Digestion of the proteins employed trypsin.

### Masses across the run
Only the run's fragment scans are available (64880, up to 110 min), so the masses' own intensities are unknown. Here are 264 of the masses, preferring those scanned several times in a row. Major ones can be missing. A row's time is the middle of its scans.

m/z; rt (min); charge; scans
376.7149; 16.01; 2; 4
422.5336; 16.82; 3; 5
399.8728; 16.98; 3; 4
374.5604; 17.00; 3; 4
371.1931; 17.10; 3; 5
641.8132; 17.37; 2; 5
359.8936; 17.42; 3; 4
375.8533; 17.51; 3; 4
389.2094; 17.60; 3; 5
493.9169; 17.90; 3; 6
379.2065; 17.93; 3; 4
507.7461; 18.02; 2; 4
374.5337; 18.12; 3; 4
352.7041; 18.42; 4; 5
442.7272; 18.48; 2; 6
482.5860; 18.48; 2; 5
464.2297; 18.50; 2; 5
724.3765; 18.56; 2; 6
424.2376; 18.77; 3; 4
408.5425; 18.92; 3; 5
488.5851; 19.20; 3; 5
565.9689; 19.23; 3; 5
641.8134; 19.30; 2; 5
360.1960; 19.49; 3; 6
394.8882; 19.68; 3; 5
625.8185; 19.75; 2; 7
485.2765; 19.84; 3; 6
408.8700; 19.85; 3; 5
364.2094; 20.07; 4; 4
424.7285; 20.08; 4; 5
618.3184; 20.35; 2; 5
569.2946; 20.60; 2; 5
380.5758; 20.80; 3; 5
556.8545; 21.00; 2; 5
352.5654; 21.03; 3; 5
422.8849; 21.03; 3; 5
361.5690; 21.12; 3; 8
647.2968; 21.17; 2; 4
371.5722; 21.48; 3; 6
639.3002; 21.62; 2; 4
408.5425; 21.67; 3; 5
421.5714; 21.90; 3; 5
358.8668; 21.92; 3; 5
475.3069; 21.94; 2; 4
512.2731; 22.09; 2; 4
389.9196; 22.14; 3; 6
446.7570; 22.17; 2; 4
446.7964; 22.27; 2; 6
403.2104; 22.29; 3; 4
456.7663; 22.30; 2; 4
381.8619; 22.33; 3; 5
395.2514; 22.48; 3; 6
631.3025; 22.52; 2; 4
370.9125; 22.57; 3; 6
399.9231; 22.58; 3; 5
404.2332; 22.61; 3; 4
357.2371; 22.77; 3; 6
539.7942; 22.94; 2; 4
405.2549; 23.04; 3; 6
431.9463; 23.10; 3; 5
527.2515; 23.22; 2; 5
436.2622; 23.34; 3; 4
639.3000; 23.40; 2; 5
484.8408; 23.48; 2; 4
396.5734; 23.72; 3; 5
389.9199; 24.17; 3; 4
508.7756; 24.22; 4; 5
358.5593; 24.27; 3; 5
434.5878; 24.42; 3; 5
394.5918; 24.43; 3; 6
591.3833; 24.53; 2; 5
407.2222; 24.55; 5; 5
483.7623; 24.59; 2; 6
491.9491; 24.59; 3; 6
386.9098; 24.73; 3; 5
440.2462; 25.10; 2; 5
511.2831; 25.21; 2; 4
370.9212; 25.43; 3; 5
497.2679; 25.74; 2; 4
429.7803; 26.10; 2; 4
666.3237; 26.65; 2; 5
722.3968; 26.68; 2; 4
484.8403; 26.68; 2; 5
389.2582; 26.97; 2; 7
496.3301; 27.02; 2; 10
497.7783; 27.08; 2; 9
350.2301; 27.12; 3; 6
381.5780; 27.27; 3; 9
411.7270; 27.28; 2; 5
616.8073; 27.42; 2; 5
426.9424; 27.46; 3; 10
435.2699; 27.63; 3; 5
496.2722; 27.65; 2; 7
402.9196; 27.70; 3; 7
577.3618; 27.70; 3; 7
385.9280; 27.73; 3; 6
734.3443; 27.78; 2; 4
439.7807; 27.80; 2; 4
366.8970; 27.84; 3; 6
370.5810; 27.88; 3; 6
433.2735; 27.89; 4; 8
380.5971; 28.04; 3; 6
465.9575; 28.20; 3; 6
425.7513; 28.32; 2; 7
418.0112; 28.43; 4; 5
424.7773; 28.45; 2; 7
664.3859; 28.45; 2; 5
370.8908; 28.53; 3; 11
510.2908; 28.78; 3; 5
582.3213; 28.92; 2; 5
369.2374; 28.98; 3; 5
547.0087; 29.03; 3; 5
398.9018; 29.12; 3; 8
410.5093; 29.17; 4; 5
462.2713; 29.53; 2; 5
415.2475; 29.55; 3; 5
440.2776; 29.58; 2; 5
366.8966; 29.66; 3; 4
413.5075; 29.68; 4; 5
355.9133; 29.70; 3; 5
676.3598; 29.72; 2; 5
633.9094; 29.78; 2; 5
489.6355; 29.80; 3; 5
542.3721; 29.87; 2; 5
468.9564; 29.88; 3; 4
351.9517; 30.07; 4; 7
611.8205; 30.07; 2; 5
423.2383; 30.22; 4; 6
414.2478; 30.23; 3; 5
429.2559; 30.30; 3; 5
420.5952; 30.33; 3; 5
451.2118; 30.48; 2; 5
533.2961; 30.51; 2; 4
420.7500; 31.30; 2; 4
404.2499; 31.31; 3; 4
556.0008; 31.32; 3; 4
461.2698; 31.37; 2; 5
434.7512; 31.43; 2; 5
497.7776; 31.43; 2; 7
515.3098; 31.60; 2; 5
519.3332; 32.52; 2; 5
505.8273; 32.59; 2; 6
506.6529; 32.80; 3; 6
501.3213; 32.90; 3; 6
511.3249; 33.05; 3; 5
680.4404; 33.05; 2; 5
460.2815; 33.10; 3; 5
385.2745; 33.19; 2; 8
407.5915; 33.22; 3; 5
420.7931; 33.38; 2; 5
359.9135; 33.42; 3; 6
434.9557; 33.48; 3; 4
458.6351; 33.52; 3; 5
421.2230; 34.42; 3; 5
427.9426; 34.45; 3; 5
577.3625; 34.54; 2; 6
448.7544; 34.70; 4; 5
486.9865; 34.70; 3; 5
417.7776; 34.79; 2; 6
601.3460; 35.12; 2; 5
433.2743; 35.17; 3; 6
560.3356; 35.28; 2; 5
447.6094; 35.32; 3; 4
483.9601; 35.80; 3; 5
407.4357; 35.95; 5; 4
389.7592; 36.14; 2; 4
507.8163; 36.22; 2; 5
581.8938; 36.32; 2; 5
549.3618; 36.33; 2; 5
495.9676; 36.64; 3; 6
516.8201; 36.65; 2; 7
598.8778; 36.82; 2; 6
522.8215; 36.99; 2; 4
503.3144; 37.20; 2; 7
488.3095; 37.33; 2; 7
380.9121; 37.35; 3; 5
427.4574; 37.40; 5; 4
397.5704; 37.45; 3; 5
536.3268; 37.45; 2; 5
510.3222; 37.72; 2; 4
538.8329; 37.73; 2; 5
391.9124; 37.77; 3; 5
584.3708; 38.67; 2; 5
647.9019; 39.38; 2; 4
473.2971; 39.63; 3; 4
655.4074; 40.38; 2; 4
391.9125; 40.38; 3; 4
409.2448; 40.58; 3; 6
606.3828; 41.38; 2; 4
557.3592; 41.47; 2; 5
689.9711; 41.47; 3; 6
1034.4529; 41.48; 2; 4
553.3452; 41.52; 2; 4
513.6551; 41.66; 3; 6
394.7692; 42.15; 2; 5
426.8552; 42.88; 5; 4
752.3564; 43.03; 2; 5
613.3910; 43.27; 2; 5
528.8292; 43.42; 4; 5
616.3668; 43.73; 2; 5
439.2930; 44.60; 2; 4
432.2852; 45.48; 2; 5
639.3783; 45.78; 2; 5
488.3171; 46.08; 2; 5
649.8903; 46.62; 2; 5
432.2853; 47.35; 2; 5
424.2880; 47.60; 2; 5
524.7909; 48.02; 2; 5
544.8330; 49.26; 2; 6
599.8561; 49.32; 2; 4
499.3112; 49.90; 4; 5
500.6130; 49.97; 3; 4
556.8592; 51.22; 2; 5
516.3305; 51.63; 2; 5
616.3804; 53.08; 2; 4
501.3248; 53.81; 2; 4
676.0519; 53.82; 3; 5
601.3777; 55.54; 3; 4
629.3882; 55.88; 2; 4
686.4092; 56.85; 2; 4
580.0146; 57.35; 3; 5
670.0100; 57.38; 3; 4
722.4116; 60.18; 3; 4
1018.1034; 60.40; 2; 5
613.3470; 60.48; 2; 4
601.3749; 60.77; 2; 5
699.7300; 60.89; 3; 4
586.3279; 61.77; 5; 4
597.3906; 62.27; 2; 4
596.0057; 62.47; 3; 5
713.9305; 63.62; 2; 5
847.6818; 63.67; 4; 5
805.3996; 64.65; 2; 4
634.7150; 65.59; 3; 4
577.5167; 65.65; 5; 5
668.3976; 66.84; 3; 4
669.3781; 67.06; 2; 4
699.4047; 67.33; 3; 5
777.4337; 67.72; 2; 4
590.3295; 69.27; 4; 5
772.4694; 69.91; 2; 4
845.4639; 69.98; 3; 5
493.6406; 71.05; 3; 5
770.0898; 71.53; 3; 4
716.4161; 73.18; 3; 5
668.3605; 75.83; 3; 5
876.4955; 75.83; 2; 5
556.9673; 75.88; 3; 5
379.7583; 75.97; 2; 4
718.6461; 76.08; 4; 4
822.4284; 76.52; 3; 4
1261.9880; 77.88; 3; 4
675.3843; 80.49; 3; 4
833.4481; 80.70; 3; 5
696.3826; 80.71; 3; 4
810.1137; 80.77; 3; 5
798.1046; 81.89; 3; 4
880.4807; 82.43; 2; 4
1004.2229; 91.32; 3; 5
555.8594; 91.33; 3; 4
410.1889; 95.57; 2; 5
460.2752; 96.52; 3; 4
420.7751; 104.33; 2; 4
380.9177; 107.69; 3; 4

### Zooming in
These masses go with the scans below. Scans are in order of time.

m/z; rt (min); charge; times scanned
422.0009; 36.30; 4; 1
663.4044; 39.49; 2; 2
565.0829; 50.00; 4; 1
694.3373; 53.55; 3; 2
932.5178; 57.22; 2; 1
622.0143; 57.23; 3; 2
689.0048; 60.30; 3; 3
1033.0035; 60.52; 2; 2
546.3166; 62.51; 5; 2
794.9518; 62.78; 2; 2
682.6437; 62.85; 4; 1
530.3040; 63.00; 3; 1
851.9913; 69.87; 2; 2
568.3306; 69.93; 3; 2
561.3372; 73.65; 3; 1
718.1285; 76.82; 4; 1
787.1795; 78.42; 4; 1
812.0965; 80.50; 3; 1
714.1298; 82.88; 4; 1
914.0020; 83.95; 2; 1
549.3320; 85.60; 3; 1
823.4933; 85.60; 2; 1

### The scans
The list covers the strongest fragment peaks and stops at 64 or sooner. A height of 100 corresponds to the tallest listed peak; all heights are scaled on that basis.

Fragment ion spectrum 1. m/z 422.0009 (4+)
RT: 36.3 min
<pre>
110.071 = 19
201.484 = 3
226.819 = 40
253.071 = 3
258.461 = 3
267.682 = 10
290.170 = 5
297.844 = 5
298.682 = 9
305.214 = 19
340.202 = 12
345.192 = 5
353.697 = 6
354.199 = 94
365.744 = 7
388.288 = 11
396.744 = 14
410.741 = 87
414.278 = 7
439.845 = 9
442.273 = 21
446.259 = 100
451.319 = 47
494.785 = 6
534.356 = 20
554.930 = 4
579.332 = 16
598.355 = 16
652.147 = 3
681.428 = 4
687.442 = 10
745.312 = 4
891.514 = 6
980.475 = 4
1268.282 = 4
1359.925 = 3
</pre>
Annotated peaks:
y1 +K[TMTpro]: 451.319
y2 +M[Oxidation]: 598.355
b1 +[TMTpro]-H: 442.273
b2 +H: 579.332
b2 2+: 290.170
b3 2+ +Q: 354.199
b4 2+ +L: 410.741
b5 +A: 891.514
b5 2+: 446.259
b5 3+: 297.844
b6 2+ +P: 494.785
y2-CH4SO: 534.356
b3-H2O 2+: 345.192
a1: 414.278
imm. H: 110.071
tag ion: 305.214
Putative peptide: [TMTpro]-HHQLAPVM[Oxidation]K[TMTpro]
Probability: 99%
Could also be: none found

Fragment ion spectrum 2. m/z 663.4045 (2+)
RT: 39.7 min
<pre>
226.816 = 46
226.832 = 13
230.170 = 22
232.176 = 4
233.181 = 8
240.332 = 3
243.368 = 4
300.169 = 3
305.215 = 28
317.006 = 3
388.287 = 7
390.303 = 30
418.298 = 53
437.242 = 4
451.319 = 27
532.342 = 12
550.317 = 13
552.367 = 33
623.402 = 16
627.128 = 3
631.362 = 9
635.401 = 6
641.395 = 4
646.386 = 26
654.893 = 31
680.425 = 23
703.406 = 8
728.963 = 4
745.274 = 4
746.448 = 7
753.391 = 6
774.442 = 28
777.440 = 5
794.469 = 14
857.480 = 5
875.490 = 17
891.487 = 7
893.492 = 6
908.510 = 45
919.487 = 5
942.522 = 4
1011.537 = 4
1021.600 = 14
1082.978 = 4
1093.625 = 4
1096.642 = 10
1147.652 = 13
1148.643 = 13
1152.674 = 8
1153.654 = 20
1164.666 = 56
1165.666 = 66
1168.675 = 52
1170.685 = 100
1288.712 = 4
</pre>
Annotated peaks:
y1 +K[TMTpro]: 451.319
y2 +T: 552.367
y3 +A: 623.402
y4 +G: 680.425
y5 +N: 794.469
y6 +N: 908.510
b1 +[TMTpro]-I: 418.298
b2 +N: 532.342
b3 +N: 646.386
b4 +G: 703.406
b5 +A: 774.442
b6 +T: 875.490
y5-NH3: 777.440
y6-NH3: 891.487
b6-H2O: 857.480
a1: 390.303
a5: 746.448
precursor-NH3 2+: 654.893
tag ion: 305.215
Putative peptide: [TMTpro]-INNGATK[TMTpro]
Probability: 95%
Could also be: none found

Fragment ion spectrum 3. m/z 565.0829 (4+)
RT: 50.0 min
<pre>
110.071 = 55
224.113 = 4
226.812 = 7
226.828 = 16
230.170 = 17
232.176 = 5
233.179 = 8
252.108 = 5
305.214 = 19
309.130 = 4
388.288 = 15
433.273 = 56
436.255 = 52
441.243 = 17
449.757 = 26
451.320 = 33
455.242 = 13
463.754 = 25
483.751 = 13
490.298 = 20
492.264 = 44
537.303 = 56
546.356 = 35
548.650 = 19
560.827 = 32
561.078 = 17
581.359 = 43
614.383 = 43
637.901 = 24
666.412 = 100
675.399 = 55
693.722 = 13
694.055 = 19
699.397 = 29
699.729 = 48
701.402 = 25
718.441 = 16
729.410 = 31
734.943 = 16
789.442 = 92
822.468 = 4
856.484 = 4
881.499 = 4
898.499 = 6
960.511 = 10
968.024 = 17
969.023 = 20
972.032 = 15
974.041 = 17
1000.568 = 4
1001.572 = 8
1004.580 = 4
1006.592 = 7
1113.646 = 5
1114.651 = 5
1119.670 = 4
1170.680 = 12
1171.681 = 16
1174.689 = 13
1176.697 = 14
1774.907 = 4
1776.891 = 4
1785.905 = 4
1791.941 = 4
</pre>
Annotated peaks:
y1 +K[TMTpro]: 451.320
y2 +Y: 614.383
y3 +D: 729.410
y4 2+ +K[TMTpro]: 581.359
y5 2+ +L: 637.901
y6 2+ +G: 666.412
y7 2+ +H: 734.943
y7 3+: 490.298
y9 2+ +EN: 856.484
b1 +[TMTpro]-Q: 433.273
b2 +L: 546.356
b3 +E: 675.399
b4 +N: 789.442
b5 2+ +H: 463.754
b6 2+ +G: 492.264
b9 2+ +LK[TMTpro]D: 822.468
b9 3+: 548.650
b5-NH3 2+: 455.242
b6-NH3 2+: 483.751
precursor-NH3 4+: 560.827
NH-CO internal: 224.113
NH internal: 252.108
NHG internal: 309.130
GLK[TMTpro]D internal: 718.441
imm. H: 110.071
tag ion: 305.214
precursor-NH3 4+ iso1: 561.078
Putative peptide: [TMTpro]-QLENHGLK[TMTpro]DYK[TMTpro]
Probability: 99%
Could also be: none found

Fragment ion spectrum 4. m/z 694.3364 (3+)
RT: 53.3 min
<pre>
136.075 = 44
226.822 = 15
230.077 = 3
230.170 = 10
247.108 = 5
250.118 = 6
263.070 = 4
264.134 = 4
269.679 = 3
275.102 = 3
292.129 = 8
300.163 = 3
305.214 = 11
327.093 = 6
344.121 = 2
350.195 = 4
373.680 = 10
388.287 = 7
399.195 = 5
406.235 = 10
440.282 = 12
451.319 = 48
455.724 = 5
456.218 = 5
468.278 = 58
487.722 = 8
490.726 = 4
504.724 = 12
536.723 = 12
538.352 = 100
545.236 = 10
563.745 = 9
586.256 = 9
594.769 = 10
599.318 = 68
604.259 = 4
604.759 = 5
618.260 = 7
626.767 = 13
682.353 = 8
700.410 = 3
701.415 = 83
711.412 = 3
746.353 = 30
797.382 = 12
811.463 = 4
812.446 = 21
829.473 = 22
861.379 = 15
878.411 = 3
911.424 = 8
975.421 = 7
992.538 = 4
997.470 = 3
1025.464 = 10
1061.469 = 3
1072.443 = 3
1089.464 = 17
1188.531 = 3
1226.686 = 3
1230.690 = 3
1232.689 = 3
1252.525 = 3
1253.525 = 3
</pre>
Annotated peaks:
y1 +K[TMTpro]: 451.319
y2 +S: 538.352
y2 2+: 269.679
y3 +Y: 701.415
y4 +Q: 829.473
y5 +Y: 992.538
b1 +[TMTpro]-Y: 468.278
b2 +M: 599.318
b3 +M[Oxidation]: 746.353
b4 +D: 861.379
b5 +N: 975.421
b6 +N: 1089.464
b7 +Y: 1252.525
y4-H2O: 811.463
y4-NH3: 812.446
y4-H2O 2+: 406.235
b3-CH4SO: 682.353
b4-CH4SO: 797.382
b5-CH4SO: 911.424
b6-CH4SO: 1025.464
b6-NH3: 1072.443
b7-CH4SO: 1188.531
a1: 440.282
a6: 1061.469
DN internal: 230.077
M[Oxidation]D internal: 263.070
YQ-CO internal: 264.134
YQ internal: 292.129
DNN internal: 344.121
imm. Y: 136.075
tag ion: 305.214
b7 iso1: 1253.525
Putative peptide: [TMTpro]-YMM[Oxidation]DNNYQYSK[TMTpro]
Probability: 99%
Could also be: none found

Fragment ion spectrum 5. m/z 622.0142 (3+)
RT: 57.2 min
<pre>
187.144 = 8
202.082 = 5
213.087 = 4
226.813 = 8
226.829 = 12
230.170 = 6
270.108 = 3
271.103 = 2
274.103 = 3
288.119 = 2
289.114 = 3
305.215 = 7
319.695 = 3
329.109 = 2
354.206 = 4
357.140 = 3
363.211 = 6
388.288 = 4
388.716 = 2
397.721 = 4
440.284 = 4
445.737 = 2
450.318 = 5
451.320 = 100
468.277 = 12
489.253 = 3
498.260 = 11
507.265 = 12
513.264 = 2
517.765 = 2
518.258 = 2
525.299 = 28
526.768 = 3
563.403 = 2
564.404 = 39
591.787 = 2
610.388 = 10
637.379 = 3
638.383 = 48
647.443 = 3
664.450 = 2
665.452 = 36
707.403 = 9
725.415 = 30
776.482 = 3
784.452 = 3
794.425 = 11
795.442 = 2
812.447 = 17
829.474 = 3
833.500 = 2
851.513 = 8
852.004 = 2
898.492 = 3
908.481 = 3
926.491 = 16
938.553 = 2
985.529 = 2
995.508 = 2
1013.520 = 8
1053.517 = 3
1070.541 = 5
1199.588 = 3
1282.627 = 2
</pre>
Annotated peaks:
y1 +K[TMTpro]: 451.320
y2 +L: 564.404
y3 +T: 665.452
y5 +GE: 851.513
y6 +S: 938.553
b1 +[TMTpro]-Y: 468.277
b2 +G: 525.299
b3 +L: 638.383
b4 +S: 725.415
b5 +S: 812.447
b6 +N: 926.491
b7 +S: 1013.520
b8 +G: 1070.541
b9 +E: 1199.588
y3-H2O: 647.443
y4-H2O: 776.482
y5-H2O: 833.500
b4-H2O: 707.403
b6-H2O: 908.481
b7-H2O: 995.508
b8-NH3: 1053.517
b10-H2O: 1282.627
a1: 440.284
a3: 610.388
a5: 784.452
a6: 898.492
a7: 985.529
SN internal: 202.082
GET-H2O internal: 270.108
SSN-H2O internal: 271.103
SGE internal: 274.103
GET internal: 288.119
SSN internal: 289.114
tag ion: 305.215
Putative peptide: [TMTpro]-YGLSSNSGETLK[TMTpro]
Probability: 99%
Could also be: none found

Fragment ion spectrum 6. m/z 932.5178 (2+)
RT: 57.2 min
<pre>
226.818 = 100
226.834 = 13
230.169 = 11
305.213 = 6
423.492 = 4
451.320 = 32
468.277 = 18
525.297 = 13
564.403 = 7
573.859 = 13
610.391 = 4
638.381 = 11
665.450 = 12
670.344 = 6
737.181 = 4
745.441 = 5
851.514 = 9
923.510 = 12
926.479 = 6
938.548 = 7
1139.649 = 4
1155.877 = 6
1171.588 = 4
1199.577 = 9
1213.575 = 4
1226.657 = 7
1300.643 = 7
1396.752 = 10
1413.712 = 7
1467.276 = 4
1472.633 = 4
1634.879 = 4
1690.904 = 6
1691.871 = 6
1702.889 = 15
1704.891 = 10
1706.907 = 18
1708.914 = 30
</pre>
Same neutral mass as scan 5, in a different charge state and at about the same time. The peaks in common include scan 5's b3, b6, b9, y1, y2, y3, y5 and y6.
Annotated peaks:
y1 +K[TMTpro]: 451.320
y2 +L: 564.403
y3 +T: 665.450
y5 +GE: 851.514
y6 +S: 938.548
y9 +SSN: 1226.657
y11 +GL: 1396.752
b1 +[TMTpro]-Y: 468.277
b2 +G: 525.297
b3 +L: 638.381
b6 +SSN: 926.479
b9 +SGE: 1199.577
b10 +T: 1300.643
b11 +L: 1413.712
a3: 610.391
a9: 1171.588
precursor-H2O 2+: 923.510
tag ion: 305.213
Putative peptide: [TMTpro]-YGLSSNSGETLK[TMTpro]
Probability: 99%
Could also be: none found

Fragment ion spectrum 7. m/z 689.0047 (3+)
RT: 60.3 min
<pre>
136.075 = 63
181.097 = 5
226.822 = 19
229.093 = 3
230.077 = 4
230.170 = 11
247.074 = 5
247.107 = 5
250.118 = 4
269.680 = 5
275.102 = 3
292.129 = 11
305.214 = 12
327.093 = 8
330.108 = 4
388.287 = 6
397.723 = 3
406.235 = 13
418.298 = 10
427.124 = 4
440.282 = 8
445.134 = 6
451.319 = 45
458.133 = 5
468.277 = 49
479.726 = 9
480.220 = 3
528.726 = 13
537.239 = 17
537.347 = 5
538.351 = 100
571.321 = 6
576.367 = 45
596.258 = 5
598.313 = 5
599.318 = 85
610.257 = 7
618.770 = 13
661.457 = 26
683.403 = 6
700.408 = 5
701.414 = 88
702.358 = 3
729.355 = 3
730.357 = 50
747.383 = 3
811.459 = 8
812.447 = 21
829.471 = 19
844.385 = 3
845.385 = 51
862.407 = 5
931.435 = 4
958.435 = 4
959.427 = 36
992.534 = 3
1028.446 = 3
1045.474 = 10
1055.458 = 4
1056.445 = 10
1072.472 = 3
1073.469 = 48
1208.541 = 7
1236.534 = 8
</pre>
Relative to scan 4, the neutral mass is about 16.00 Da lighter. Recurring here: scan 4's b1, b2, y1, y2, y2 2+, y3, y4 and y5. Moved by the same mass: scan 4's b3 to 730.357, b4 to 845.385, b5 to 959.427, b6 to 1073.469, b7 to 1236.534.
Annotated peaks:
y1 +K[TMTpro]: 451.319
y2 +S: 538.351
y2 2+: 269.680
y3 +Y: 701.414
y4 +Q: 829.471
y5 +Y: 992.534
b1 +[TMTpro]-Y: 468.277
b2 +M: 599.318
b3 +M: 730.357
b4 +D: 845.385
b5 +N: 959.427
b6 +N: 1073.469
b7 +Y: 1236.534
y3-H2O: 683.403
y4-H2O: 811.459
y4-NH3: 812.447
y4-H2O 2+: 406.235
b6-H2O: 1055.458
b6-NH3: 1056.445
a1: 440.282
a2: 571.321
a3: 702.358
a5: 931.435
a6: 1045.474
a7: 1208.541
NN internal: 229.093
DN internal: 230.077
MD internal: 247.074
YQ internal: 292.129
imm. Y: 136.075
tag ion: 305.214
Putative peptide: [TMTpro]-YMMDNNYQYSK[TMTpro]
Probability: 99%
Could also be: none found

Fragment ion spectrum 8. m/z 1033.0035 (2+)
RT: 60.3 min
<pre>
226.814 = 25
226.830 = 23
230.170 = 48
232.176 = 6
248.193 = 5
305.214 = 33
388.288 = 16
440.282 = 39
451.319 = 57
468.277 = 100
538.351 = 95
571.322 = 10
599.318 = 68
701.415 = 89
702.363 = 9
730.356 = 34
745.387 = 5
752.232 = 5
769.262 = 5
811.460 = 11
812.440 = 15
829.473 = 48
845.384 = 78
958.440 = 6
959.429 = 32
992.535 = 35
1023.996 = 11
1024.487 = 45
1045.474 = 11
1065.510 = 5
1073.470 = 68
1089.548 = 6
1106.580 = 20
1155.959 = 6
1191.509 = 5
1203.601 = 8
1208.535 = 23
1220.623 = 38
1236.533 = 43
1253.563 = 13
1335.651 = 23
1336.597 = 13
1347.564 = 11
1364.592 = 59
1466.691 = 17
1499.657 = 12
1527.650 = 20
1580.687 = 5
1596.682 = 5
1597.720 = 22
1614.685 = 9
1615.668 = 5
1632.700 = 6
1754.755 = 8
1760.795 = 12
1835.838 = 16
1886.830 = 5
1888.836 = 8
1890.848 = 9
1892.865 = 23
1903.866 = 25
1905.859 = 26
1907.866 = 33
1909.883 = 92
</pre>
Same neutral mass as scan 7, at another charge and at about the same time. The peaks in common include that scan's b5, b6, b7, y1, y2, y3, y4 and y5.
Annotated peaks:
y1 +K[TMTpro]: 451.319
y2 +S: 538.351
y3 +Y: 701.415
y4 +Q: 829.473
y5 +Y: 992.535
y6 +N: 1106.580
y7 +N: 1220.623
y8 +D: 1335.651
y9 +M: 1466.691
y10 +M: 1597.720
b1 +[TMTpro]-Y: 468.277
b2 +M: 599.318
b3 +M: 730.356
b4 +D: 845.384
b5 +N: 959.429
b6 +N: 1073.470
b7 +Y: 1236.533
b8 +Q: 1364.592
b9 +Y: 1527.650
b10 +S: 1614.685
y4-H2O: 811.460
y4-NH3: 812.440
y6-NH3: 1089.548
y7-NH3: 1203.601
b8-NH3: 1347.564
b10-H2O: 1596.682
a1: 440.282
a2: 571.322
a3: 702.363
a6: 1045.474
a7: 1208.535
a8: 1336.597
a9: 1499.657
precursor-H2O 2+: 1023.996
precursor-NH3 2+: 1024.487
tag ion: 305.214
Putative peptide: [TMTpro]-YMMDNNYQYSK[TMTpro]
Probability: 99%
Could also be: none found

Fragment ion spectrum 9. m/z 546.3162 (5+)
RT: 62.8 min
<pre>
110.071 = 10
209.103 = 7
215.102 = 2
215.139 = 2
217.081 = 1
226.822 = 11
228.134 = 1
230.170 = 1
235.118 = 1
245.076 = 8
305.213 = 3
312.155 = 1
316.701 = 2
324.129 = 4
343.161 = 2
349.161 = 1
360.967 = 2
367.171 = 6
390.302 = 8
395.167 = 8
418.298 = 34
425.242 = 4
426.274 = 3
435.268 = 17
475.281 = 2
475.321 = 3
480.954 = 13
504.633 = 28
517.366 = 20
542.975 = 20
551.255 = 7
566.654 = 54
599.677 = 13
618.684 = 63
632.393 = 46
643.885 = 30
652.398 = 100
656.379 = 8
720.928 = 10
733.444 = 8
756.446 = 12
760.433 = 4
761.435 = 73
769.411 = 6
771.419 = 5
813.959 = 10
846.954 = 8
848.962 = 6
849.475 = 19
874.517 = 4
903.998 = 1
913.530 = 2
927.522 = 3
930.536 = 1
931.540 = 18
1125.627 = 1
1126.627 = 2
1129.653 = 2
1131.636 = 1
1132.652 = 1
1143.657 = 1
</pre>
Annotated peaks:
y4 2+: 426.274
y9 2+: 652.398
y9 3+: 435.268
y10 2+ +H: 720.928
y10 3+: 480.954
y11 2+ +A: 756.446
y11 3+: 504.633
y12 2+ +D: 813.959
y12 3+: 542.975
y13 2+ +A: 849.475
y13 3+: 566.654
y14 3+ +V: 599.677
y15 2+ +G: 927.522
y15 3+: 618.684
y16 3+ +L: 656.379
b1 +[TMTpro]-I: 418.298
b2 +V: 517.366
b3 +D: 632.393
b4 +E: 761.435
b5 +L: 874.517
b6 +G: 931.540
y9-NH3 2+: 643.885
b6-H2O: 913.530
a1: 390.302
a4: 733.444
AH internal: 209.103
VD internal: 215.102
DE-CO internal: 217.081
GVA internal: 228.134
HP internal: 235.118
DE internal: 245.076
DAH internal: 324.129
GVAD internal: 343.161
ADAH internal: 395.167
imm. H: 110.071
tag ion: 305.213
Putative peptide: [TMTpro]-IVDELGVADAHPAGARPFK[TMTpro]R
Probability: 99%
Could also be: none found

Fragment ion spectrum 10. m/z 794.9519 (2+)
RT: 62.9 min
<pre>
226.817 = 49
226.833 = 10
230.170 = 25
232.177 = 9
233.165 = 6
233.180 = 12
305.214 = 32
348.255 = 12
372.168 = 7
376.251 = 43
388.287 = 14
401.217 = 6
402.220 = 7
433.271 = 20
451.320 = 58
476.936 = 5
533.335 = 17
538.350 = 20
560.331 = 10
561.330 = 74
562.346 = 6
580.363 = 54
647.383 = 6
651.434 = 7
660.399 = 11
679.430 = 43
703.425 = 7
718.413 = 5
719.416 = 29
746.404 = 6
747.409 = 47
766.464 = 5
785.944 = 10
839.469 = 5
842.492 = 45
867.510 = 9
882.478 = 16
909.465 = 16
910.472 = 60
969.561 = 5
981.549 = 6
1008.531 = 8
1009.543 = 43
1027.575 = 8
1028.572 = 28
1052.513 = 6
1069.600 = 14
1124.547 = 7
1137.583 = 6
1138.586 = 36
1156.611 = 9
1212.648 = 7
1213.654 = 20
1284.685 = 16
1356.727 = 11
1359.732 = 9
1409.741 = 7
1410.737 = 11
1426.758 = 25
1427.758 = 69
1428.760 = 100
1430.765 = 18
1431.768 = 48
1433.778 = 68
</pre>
Annotated peaks:
y1 +K[TMTpro]: 451.320
y2 +E: 580.363
y3 +V: 679.430
y4 +Y: 842.492
y5 +W: 1028.572
y7 +GQ: 1213.654
b1 +[TMTpro]-A: 376.251
b2 +G: 433.271
b3 +Q: 561.330
b4 +W: 747.409
b5 +Y: 910.472
b6 +V: 1009.543
b7 +E: 1138.586
y2-H2O: 562.346
a1: 348.255
a3: 533.335
a4: 719.416
a5: 882.478
a6: 981.549
precursor-H2O 2+: 785.944
GQW internal: 372.168
tag ion: 305.214
Putative peptide: [TMTpro]-AGQWYVEK[TMTpro]
Probability: 99%
Could also be: none found

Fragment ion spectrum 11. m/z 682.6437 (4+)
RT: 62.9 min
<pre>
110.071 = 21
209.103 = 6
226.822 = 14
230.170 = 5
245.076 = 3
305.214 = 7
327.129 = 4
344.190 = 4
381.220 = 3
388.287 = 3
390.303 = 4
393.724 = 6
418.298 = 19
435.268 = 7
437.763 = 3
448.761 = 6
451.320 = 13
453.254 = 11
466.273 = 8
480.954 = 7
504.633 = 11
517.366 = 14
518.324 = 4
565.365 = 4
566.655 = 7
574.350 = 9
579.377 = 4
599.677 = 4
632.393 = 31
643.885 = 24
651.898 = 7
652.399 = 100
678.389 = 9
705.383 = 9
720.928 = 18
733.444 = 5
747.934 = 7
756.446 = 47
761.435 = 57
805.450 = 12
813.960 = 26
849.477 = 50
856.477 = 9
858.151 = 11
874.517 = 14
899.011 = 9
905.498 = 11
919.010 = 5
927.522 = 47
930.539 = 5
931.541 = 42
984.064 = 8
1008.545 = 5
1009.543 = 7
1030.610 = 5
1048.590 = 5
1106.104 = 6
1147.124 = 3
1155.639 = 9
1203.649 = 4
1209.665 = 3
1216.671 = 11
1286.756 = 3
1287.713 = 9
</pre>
The same neutral mass as scan 9, at another charge and at about the same time. The peaks in common include that scan's y10 3+, y11 2+, y11 3+, y12 2+, y13 2+, y13 3+, y14 3+ and y15 2+.
Annotated peaks:
y9 2+: 652.399
y9 3+: 435.268
y10 2+ +H: 720.928
y10 3+: 480.954
y11 2+ +A: 756.446
y11 3+: 504.633
y12 2+ +D: 813.960
y13 2+ +A: 849.477
y13 3+: 566.655
y14 2+ +V: 899.011
y14 3+: 599.677
y15 2+ +G: 927.522
y16 2+ +L: 984.064
y17 2+ +E: 1048.590
y18 2+ +D: 1106.104
y19 2+ +V: 1155.639
b1 +[TMTpro]-I: 418.298
b2 +V: 517.366
b3 +D: 632.393
b4 +E: 761.435
b5 +L: 874.517
b6 +G: 931.541
b7 +V: 1030.610
b9 +AD: 1216.671
b10 +A: 1287.713
y9-NH3: 1286.756
y9-NH3 2+: 643.885
y11-NH3 2+: 747.934
y12-NH3 2+: 805.450
y15-NH3 2+: 919.010
y19-NH3 2+: 1147.124
a1: 390.303
a4: 733.444
precursor-NH3 4+: 678.389
AH internal: 209.103
DE internal: 245.076
PAGAR internal: 453.254
imm. H: 110.071
tag ion: 305.214
Putative peptide: [TMTpro]-IVDELGVADAHPAGARPFK[TMTpro]R
Probability: 99%
Could also be: none found

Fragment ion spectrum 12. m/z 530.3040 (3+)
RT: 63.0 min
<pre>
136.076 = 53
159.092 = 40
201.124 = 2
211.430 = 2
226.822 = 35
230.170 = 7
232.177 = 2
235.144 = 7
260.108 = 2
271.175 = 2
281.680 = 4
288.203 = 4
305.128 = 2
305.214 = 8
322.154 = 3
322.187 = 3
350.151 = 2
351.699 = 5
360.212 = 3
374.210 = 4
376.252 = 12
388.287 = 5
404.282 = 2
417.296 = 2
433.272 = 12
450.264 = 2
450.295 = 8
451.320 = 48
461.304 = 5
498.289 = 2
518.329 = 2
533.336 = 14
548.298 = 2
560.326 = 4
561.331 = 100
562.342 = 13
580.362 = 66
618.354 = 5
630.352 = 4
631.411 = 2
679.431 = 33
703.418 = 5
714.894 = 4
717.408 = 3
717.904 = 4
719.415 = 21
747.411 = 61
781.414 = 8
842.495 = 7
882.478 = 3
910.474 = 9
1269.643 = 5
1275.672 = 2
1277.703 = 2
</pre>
The same neutral mass as scan 10, in a different charge state and at about the same time. Recurring here: scan 10's b2, b3, b4, b5, y1, y2, y3 and y4.
Annotated peaks:
y1 +K[TMTpro]: 451.320
y2 +E: 580.362
y3 +V: 679.431
y4 +Y: 842.495
b1 +[TMTpro]-A: 376.252
b2 +G: 433.272
b3 +Q: 561.331
b4 +W: 747.411
b5 +Y: 910.474
y2-H2O 2+: 281.680
a3: 533.336
a4: 719.415
a5: 882.478
WY-CO internal: 322.154
WY internal: 350.151
imm. Y: 136.076
imm. W: 159.092
tag ion: 305.214
Putative peptide: [TMTpro]-AGQWYVEK[TMTpro]
Probability: 99%
Could also be: none found

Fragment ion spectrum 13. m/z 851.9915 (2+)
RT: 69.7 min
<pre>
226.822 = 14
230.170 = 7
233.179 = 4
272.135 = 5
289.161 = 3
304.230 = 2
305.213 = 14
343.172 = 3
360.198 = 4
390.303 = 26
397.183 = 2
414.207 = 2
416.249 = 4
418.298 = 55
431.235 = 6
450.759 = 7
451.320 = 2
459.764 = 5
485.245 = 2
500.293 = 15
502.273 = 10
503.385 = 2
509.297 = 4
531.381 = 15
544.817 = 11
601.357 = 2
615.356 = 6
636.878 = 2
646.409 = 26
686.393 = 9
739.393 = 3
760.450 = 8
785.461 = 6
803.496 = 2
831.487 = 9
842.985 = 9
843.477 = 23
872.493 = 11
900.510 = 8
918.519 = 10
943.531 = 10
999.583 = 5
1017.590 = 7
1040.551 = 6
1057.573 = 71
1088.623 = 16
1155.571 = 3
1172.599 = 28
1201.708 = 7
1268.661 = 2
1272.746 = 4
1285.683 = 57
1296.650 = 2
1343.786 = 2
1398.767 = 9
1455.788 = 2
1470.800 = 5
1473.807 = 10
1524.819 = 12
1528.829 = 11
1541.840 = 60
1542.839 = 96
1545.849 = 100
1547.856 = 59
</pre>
Annotated peaks:
y2 +NR: 289.161
y3 +A: 360.198
y4 +A: 431.235
y5 +A: 502.273
y6 +I: 615.356
y7 +A: 686.393
y8 +V: 785.461
y9 +S: 872.493
y10 +A: 943.531
y11 +N: 1057.573
y12 +D: 1172.599
y13 +I: 1285.683
b1 +[TMTpro]-I: 418.298
b2 +I: 531.381
b3 +D: 646.409
b4 +N: 760.450
b5 +A: 831.487
b6 +S: 918.519
b7 +V: 1017.590
b8 +A: 1088.623
b9 +I: 1201.708
b10 +A: 1272.746
b11 +A: 1343.786
y2-NH3: 272.135
y3-NH3: 343.172
y4-NH3: 414.207
y5-NH3: 485.245
y11-NH3: 1040.551
y12-NH3: 1155.571
y13-NH3: 1268.661
b6-H2O: 900.510
b7-H2O: 999.583
a1: 390.303
a2: 503.385
a5: 803.496
precursor-H2O 2+: 842.985
precursor-NH3 2+: 843.477
tag ion: 305.213
Putative peptide: [TMTpro]-IIDNASVAIAAANR
Probability: 99%
Could also be: none found

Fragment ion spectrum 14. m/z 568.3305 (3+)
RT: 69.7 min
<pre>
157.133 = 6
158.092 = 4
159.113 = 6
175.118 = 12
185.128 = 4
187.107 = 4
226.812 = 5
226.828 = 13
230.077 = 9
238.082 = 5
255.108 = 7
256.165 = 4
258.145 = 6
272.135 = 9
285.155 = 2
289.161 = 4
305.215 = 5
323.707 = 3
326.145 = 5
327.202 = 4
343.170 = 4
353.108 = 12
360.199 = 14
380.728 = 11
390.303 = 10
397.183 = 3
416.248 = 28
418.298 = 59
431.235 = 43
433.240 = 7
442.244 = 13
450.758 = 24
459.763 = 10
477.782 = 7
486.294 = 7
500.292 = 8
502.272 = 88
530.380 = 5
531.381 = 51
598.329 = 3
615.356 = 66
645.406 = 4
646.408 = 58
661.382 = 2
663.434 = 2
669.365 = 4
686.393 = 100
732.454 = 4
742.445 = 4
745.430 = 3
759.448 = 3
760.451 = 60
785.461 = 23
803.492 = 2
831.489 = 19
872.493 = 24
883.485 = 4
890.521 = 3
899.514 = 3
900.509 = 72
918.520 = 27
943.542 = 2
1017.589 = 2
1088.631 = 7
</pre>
Same neutral mass as scan 13, in a different charge state and at about the same time. Recurring here: that scan's y2, y3, y4, y5, y6, y7, y8 and y9.
Annotated peaks:
y1 +R: 175.118
y2 +N: 289.161
y3 +A: 360.199
y4 +A: 431.235
y5 +A: 502.272
y6 +I: 615.356
y7 +A: 686.393
y8 +V: 785.461
y9 +S: 872.493
b1 +[TMTpro]-I: 418.298
b2 +I: 531.381
b3 +D: 646.408
b4 +N: 760.451
b5 +A: 831.489
b6 +S: 918.520
b7 +V: 1017.589
b8 +A: 1088.631
y1-NH3: 158.092
y2-NH3: 272.135
y3-NH3: 343.170
y6-NH3: 598.329
y7-NH3: 669.365
b4-H2O: 742.445
b6-H2O: 900.509
a1: 390.303
a4: 732.454
a5: 803.492
a6: 890.521
AI-CO internal: 157.133
SV-CO internal: 159.113
AI internal: 185.128
SV internal: 187.107
DN internal: 230.077
AIA internal: 256.165
ASV internal: 258.145
AIAA internal: 327.202
tag ion: 305.215
Putative peptide: [TMTpro]-IIDNASVAIAAANR
Probability: 99%
Could also be: none found

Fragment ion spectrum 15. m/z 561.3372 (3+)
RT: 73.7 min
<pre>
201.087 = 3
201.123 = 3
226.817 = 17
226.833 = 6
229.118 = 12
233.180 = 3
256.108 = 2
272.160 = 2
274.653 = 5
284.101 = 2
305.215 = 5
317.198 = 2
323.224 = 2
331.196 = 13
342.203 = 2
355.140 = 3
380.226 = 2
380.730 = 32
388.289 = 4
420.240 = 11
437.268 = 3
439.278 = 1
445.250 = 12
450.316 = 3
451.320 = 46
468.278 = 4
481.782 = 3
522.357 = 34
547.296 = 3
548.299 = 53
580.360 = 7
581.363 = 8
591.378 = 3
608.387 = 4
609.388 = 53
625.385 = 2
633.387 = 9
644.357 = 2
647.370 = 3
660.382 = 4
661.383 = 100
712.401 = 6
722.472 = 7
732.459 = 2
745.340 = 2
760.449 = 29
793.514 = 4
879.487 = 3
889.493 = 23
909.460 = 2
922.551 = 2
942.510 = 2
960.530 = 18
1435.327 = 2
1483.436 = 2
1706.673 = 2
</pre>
Annotated peaks:
y1 +K[TMTpro]: 451.320
y2 +A: 522.357
y3 +S: 609.388
y4 +L: 722.472
y5 +A: 793.514
y6 +E: 922.551
b1 +[TMTpro]-D: 420.240
b2 +Q: 548.299
b3 +I: 661.383
b4 +V: 760.449
b5 +E: 889.493
b6 +A: 960.530
y3-H2O: 591.378
b3-NH3: 644.357
a3: 633.387
a4: 732.459
EA internal: 201.087
LS internal: 201.123
VE internal: 229.118
ALS internal: 272.160
IVE internal: 342.203
tag ion: 305.215
Putative peptide: [TMTpro]-DQIVEALSAK[TMTpro]
Probability: 99%
Could also be: none found

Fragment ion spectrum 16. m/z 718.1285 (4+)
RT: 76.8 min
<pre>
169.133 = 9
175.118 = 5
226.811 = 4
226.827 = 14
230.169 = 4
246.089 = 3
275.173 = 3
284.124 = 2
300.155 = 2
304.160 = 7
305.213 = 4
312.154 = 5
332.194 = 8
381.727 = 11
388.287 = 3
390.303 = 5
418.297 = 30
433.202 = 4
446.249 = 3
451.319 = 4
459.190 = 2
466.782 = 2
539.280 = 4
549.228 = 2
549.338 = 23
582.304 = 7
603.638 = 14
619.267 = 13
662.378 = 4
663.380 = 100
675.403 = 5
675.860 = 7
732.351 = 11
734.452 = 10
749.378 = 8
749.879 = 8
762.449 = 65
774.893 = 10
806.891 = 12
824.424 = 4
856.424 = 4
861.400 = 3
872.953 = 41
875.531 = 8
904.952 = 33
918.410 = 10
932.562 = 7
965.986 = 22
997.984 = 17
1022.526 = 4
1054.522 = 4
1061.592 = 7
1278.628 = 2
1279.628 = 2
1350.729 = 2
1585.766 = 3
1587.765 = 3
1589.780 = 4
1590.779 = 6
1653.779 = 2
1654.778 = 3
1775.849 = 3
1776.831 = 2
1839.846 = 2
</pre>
Annotated peaks:
y1 +R: 175.118
y2 +E: 304.160
y3 +E: 433.202
y5 +GE: 619.267
y6 +I: 732.351
y7 +E: 861.400
y8 +G: 918.410
y9 2+ +K[TMTpro]: 675.860
y10 2+ +M[Oxidation]: 749.378
y11 2+ +D: 806.891
y12 2+ +V: 856.424
y13 2+ +P: 904.952
y13 3+: 603.638
y15 2+ +GE: 997.984
y16 2+ +L: 1054.522
b1 +[TMTpro]-I: 418.297
b2 +M: 549.338
b3 +N: 663.380
b4 +V: 762.449
b5 +L: 875.531
b7 +GE: 1061.592
y11-CH4SO 2+: 774.893
y12-CH4SO 2+: 824.424
y13-CH4SO 2+: 872.953
y15-CH4SO 2+: 965.986
y16-CH4SO 2+: 1022.526
a1: 390.303
a4: 734.452
MN internal: 246.089
GEP internal: 284.124
LGE internal: 300.155
PVD internal: 312.154
PVDM[Oxidation] internal: 459.190
tag ion: 305.213
y10 2+ iso1: 749.879
Putative peptide: [TMTpro]-IMNVLGEPVDM[Oxidation]K[TMTpro]GEIGEEER
Probability: 99%
Could also be: none found

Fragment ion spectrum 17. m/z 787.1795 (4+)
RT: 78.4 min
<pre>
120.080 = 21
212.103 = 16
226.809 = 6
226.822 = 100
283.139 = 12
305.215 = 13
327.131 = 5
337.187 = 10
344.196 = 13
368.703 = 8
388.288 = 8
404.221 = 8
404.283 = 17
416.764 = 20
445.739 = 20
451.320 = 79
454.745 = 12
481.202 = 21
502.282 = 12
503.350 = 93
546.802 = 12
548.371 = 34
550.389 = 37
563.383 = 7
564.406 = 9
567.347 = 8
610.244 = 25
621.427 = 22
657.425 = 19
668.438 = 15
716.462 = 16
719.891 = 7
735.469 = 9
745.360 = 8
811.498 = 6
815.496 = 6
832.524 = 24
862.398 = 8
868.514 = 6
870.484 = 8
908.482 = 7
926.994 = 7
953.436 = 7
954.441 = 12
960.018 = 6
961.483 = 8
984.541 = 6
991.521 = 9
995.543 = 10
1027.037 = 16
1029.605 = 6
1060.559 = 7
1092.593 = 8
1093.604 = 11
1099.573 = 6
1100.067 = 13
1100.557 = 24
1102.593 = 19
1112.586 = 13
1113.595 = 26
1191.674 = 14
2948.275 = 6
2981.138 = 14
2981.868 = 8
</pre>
Annotated peaks:
y1 +K[TMTpro]: 451.320
y2 +V: 550.389
y3 +A: 621.427
y4 +N: 735.469
y5 +P: 832.524
y5 2+: 416.764
b6: 908.482
b9 +LAV: 1191.674
b15 2+: 926.994
b16 2+ +E: 991.521
b17 2+ +A: 1027.037
y5-NH3: 815.496
PNA internal: 283.139
imm. F: 120.080
tag ion: 305.215
Putative peptide: [TMTpro]-QVGM[Oxidation]ATLAVPIHNAEEAFNPNAVK[TMTpro]
Probability: 95%
Could also be: none found

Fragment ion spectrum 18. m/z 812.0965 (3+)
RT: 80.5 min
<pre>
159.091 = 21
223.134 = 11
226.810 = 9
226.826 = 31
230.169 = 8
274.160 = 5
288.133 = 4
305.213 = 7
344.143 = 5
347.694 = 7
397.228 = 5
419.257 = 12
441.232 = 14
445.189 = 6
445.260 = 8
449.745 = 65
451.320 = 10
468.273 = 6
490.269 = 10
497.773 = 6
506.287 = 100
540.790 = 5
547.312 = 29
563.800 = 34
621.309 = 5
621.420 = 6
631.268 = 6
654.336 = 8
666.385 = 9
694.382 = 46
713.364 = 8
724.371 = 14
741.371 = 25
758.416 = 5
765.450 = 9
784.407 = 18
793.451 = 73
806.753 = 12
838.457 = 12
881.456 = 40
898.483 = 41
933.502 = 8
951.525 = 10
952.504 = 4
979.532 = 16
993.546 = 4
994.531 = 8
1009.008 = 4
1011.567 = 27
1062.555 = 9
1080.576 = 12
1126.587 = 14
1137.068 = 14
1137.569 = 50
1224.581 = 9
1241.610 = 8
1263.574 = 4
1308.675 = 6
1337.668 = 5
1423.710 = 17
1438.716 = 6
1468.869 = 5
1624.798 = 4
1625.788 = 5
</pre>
Annotated peaks:
y3 +NRR: 445.260
y3 2+: 223.134
y8: 898.483
y8 2+: 449.745
y9 +I: 1011.567
y9 2+: 506.287
y10 +D: 1126.587
y10 2+: 563.800
y11 +D: 1241.610
y11 2+: 621.309
b1 +[TMTpro]-N: 419.257
b2 +Q: 547.312
b3 +F: 694.382
b4 +V: 793.451
b5 +W: 979.532
b6 +T: 1080.576
b8 +ID: 1308.675
b9 +D: 1423.710
y6-NH3: 713.364
y7-NH3: 784.407
y8-NH3: 881.456
y8-NH3 2+: 441.232
y9-H2O: 993.546
y9-NH3: 994.531
y9-NH3 2+: 497.773
y11-NH3: 1224.581
y12-NH3: 1337.668
y13-NH3: 1438.716
y14-NH3: 1624.798
b6-H2O: 1062.555
a3: 666.385
a4: 765.450
WT internal: 288.133
IDD internal: 344.143
TIDD internal: 445.189
imm. W: 159.091
tag ion: 305.213
y14-NH3 iso1: 1625.788
Putative peptide: [TMTpro]-NQFVWTIDDIPAGVENRR
Probability: 99%
Could also be: none found

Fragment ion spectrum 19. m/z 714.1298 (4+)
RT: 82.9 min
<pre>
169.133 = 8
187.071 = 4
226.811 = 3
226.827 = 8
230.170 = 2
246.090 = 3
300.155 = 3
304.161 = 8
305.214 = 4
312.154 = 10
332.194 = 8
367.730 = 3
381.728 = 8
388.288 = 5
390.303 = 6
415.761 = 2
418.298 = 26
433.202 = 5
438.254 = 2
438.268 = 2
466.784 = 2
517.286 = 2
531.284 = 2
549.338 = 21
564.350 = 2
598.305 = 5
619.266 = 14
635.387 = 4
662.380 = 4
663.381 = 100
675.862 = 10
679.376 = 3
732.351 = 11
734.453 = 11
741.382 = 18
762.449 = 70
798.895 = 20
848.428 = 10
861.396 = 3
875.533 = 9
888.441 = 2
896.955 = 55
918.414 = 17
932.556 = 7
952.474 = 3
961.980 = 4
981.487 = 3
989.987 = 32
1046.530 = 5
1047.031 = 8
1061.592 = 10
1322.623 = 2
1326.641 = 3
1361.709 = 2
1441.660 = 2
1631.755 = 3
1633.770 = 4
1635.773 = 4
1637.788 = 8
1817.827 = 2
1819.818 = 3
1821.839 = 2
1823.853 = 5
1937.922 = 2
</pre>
Relative to scan 16, the neutral mass is about 15.99 Da lighter. Recurring here: scan 16's b7, y2, y3, y5, y6, y7, y8 and y9 2+. Shifted by that mass, divided by the ion's charge: that scan's y10 2+ to 741.382, y11 2+ to 798.895, y12 2+ to 848.428, y13 2+ to 896.955, y13 3+ to 598.305.
Annotated peaks:
y2 +ER: 304.161
y3 +E: 433.202
y5 +GE: 619.266
y6 +I: 732.351
y7 +E: 861.396
y8 +G: 918.414
y9 2+ +K[TMTpro]: 675.862
y10 2+ +M: 741.382
y11 2+ +D: 798.895
y12 2+ +V: 848.428
y13 2+ +P: 896.955
y13 3+: 598.305
y15 2+ +GE: 989.987
y16 2+ +L: 1046.530
b1 +[TMTpro]-I: 418.298
b2 +M: 549.338
b3 +N: 663.381
b4 +V: 762.449
b5 +L: 875.533
b6 +G: 932.556
b7 +E: 1061.592
y13-NH3 2+: 888.441
y14-H2O 2+: 952.474
a1: 390.303
a3: 635.387
a4: 734.453
GE internal: 187.071
MN internal: 246.090
LGE internal: 300.155
PVD internal: 312.154
MK[TMTpro] internal: 564.350
DMK[TMTpro] internal: 679.376
tag ion: 305.214
y16 2+ iso1: 1047.031
Putative peptide: [TMTpro]-IMNVLGEPVDMK[TMTpro]GEIGEEER
Probability: 99%
Could also be: none found

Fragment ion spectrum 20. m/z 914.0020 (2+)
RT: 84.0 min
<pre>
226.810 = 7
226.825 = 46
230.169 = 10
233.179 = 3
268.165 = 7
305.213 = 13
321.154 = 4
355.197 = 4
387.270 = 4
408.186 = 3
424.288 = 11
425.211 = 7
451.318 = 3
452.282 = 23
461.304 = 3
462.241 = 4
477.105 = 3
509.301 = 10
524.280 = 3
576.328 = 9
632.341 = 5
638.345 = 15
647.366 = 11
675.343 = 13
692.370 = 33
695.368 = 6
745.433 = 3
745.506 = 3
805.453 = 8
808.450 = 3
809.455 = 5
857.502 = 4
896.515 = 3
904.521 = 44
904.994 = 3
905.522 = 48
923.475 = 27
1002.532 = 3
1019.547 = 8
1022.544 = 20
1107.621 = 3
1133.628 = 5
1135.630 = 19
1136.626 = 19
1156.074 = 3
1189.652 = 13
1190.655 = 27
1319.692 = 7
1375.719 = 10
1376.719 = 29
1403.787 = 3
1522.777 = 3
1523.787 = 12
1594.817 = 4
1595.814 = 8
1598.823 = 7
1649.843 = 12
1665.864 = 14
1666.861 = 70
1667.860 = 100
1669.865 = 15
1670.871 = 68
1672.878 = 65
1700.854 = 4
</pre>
Annotated peaks:
y3 +SYR: 425.211
y4 +V: 524.280
y6 +PA: 692.370
y7 +I: 805.453
y8 +V: 904.521
y9 +D: 1019.547
y11 +GL: 1189.652
y13 +GE: 1375.719
b1 +[TMTpro]-F: 452.282
b2 +G: 509.301
b3 +E: 638.345
b4 +G: 695.368
b5 +L: 808.450
b6 +D: 923.475
b7 +V: 1022.544
b8 +I: 1135.630
y2-NH3: 321.154
y3-NH3: 408.186
y6-NH3: 675.343
a1: 424.288
precursor-H2O 2+: 904.994
PAV internal: 268.165
PAVS internal: 355.197
tag ion: 305.213
y8 iso1: 905.522
b8 iso1: 1136.626
Putative peptide: [TMTpro]-FGEGLDVIPAVSYR
Probability: 99%
Could also be: none found

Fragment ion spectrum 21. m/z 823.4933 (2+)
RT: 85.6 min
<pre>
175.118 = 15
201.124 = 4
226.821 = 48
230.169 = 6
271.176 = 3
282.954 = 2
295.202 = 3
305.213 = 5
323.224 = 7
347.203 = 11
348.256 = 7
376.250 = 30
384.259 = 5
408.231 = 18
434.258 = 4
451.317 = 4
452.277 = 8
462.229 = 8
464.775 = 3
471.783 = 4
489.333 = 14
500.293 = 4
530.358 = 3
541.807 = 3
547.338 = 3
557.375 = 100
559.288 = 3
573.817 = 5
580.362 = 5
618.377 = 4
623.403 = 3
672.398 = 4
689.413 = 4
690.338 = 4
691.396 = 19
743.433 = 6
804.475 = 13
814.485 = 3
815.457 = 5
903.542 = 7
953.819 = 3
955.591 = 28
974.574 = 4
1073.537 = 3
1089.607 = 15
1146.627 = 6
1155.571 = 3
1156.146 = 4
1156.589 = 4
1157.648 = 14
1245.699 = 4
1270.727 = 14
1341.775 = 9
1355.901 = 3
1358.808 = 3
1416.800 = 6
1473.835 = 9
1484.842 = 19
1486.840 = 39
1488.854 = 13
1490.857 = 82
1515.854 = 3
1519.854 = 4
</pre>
Annotated peaks:
y1 +R: 175.118
y5: 557.375
y6 +D: 672.398
y7 +A: 743.433
y9 +LV: 955.591
y11 +SD: 1157.648
y12 +I: 1270.727
b1 +[TMTpro]-A: 376.250
b2 +I: 489.333
b4 +SD: 691.396
b5 +L: 804.475
b6 +V: 903.542
b7 +A: 974.574
b8 +D: 1089.607
b9 +G: 1146.627
b10 +V: 1245.699
y2-NH3: 271.176
y3-NH3: 384.259
a1: 348.256
precursor-H2O 2+: 814.485
IS internal: 201.124
tag ion: 305.213
Putative peptide: [TMTpro]-AISDLVADGVLIR
Probability: 99%
Could also be: none found

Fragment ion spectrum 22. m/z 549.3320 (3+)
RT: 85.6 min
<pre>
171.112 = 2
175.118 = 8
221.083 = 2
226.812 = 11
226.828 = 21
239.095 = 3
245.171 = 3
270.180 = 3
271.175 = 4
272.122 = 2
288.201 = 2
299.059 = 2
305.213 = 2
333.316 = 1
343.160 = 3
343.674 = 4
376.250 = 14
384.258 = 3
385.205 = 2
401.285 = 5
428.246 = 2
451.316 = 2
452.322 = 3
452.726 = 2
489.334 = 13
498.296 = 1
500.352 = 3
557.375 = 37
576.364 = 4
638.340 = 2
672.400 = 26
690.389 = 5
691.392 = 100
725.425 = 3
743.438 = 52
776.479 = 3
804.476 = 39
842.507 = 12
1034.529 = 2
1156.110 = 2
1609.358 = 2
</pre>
The same neutral mass as scan 21, at another charge and at about the same time. The peaks in common include scan 21's b1, b2, b4, b5, y1, y5, y6 and y7.
Annotated peaks:
y1 +R: 175.118
y2 +I: 288.201
y3 +L: 401.285
y4 +V: 500.352
y5 +G: 557.375
y6 +D: 672.400
y7 +A: 743.438
y8 +V: 842.507
b1 +[TMTpro]-A: 376.250
b2 +I: 489.334
b3 +S: 576.364
b4 +D: 691.392
b5 +L: 804.476
y2-NH3: 271.175
y3-NH3: 384.258
y7-H2O: 725.425
a5: 776.479
VA internal: 171.112
GVL internal: 270.180
DGV internal: 272.122
VADG internal: 343.160
DGVL internal: 385.205
tag ion: 305.213
Putative peptide: [TMTpro]-AISDLVADGVLIR
Probability: 99%
Could also be: none found

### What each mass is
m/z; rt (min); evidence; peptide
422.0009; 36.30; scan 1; [TMTpro]-HHQLAPVM[Oxidation]K[TMTpro]
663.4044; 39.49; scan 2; [TMTpro]-INNGATK[TMTpro]
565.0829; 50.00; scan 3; [TMTpro]-QLENHGLK[TMTpro]DYK[TMTpro]
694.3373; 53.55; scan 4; [TMTpro]-YMM[Oxidation]DNNYQYSK[TMTpro]
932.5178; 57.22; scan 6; [TMTpro]-YGLSSNSGETLK[TMTpro]
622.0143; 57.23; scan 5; [TMTpro]-YGLSSNSGETLK[TMTpro]
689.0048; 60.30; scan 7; [TMTpro]-YMMDNNYQYSK[TMTpro]
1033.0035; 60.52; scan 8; [TMTpro]-YMMDNNYQYSK[TMTpro]
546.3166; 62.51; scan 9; [TMTpro]-IVDELGVADAHPAGARPFK[TMTpro]R
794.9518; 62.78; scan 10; [TMTpro]-AGQWYVEK[TMTpro]
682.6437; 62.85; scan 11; [TMTpro]-IVDELGVADAHPAGARPFK[TMTpro]R
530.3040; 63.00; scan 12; [TMTpro]-AGQWYVEK[TMTpro]
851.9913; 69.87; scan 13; [TMTpro]-IIDNASVAIAAANR
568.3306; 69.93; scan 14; [TMTpro]-IIDNASVAIAAANR
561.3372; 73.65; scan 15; [TMTpro]-DQIVEALSAK[TMTpro]
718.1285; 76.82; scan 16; [TMTpro]-IMNVLGEPVDM[Oxidation]K[TMTpro]GEIGEEER
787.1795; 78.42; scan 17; [TMTpro]-QVGM[Oxidation]ATLAVPIHNAEEAFNPNAVK[TMTpro]
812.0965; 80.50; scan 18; [TMTpro]-NQFVWTIDDIPAGVENRR
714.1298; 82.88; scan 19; [TMTpro]-IMNVLGEPVDMK[TMTpro]GEIGEEER
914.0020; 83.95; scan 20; [TMTpro]-FGEGLDVIPAVSYR
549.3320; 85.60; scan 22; [TMTpro]-AISDLVADGVLIR
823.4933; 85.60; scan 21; [TMTpro]-AISDLVADGVLIR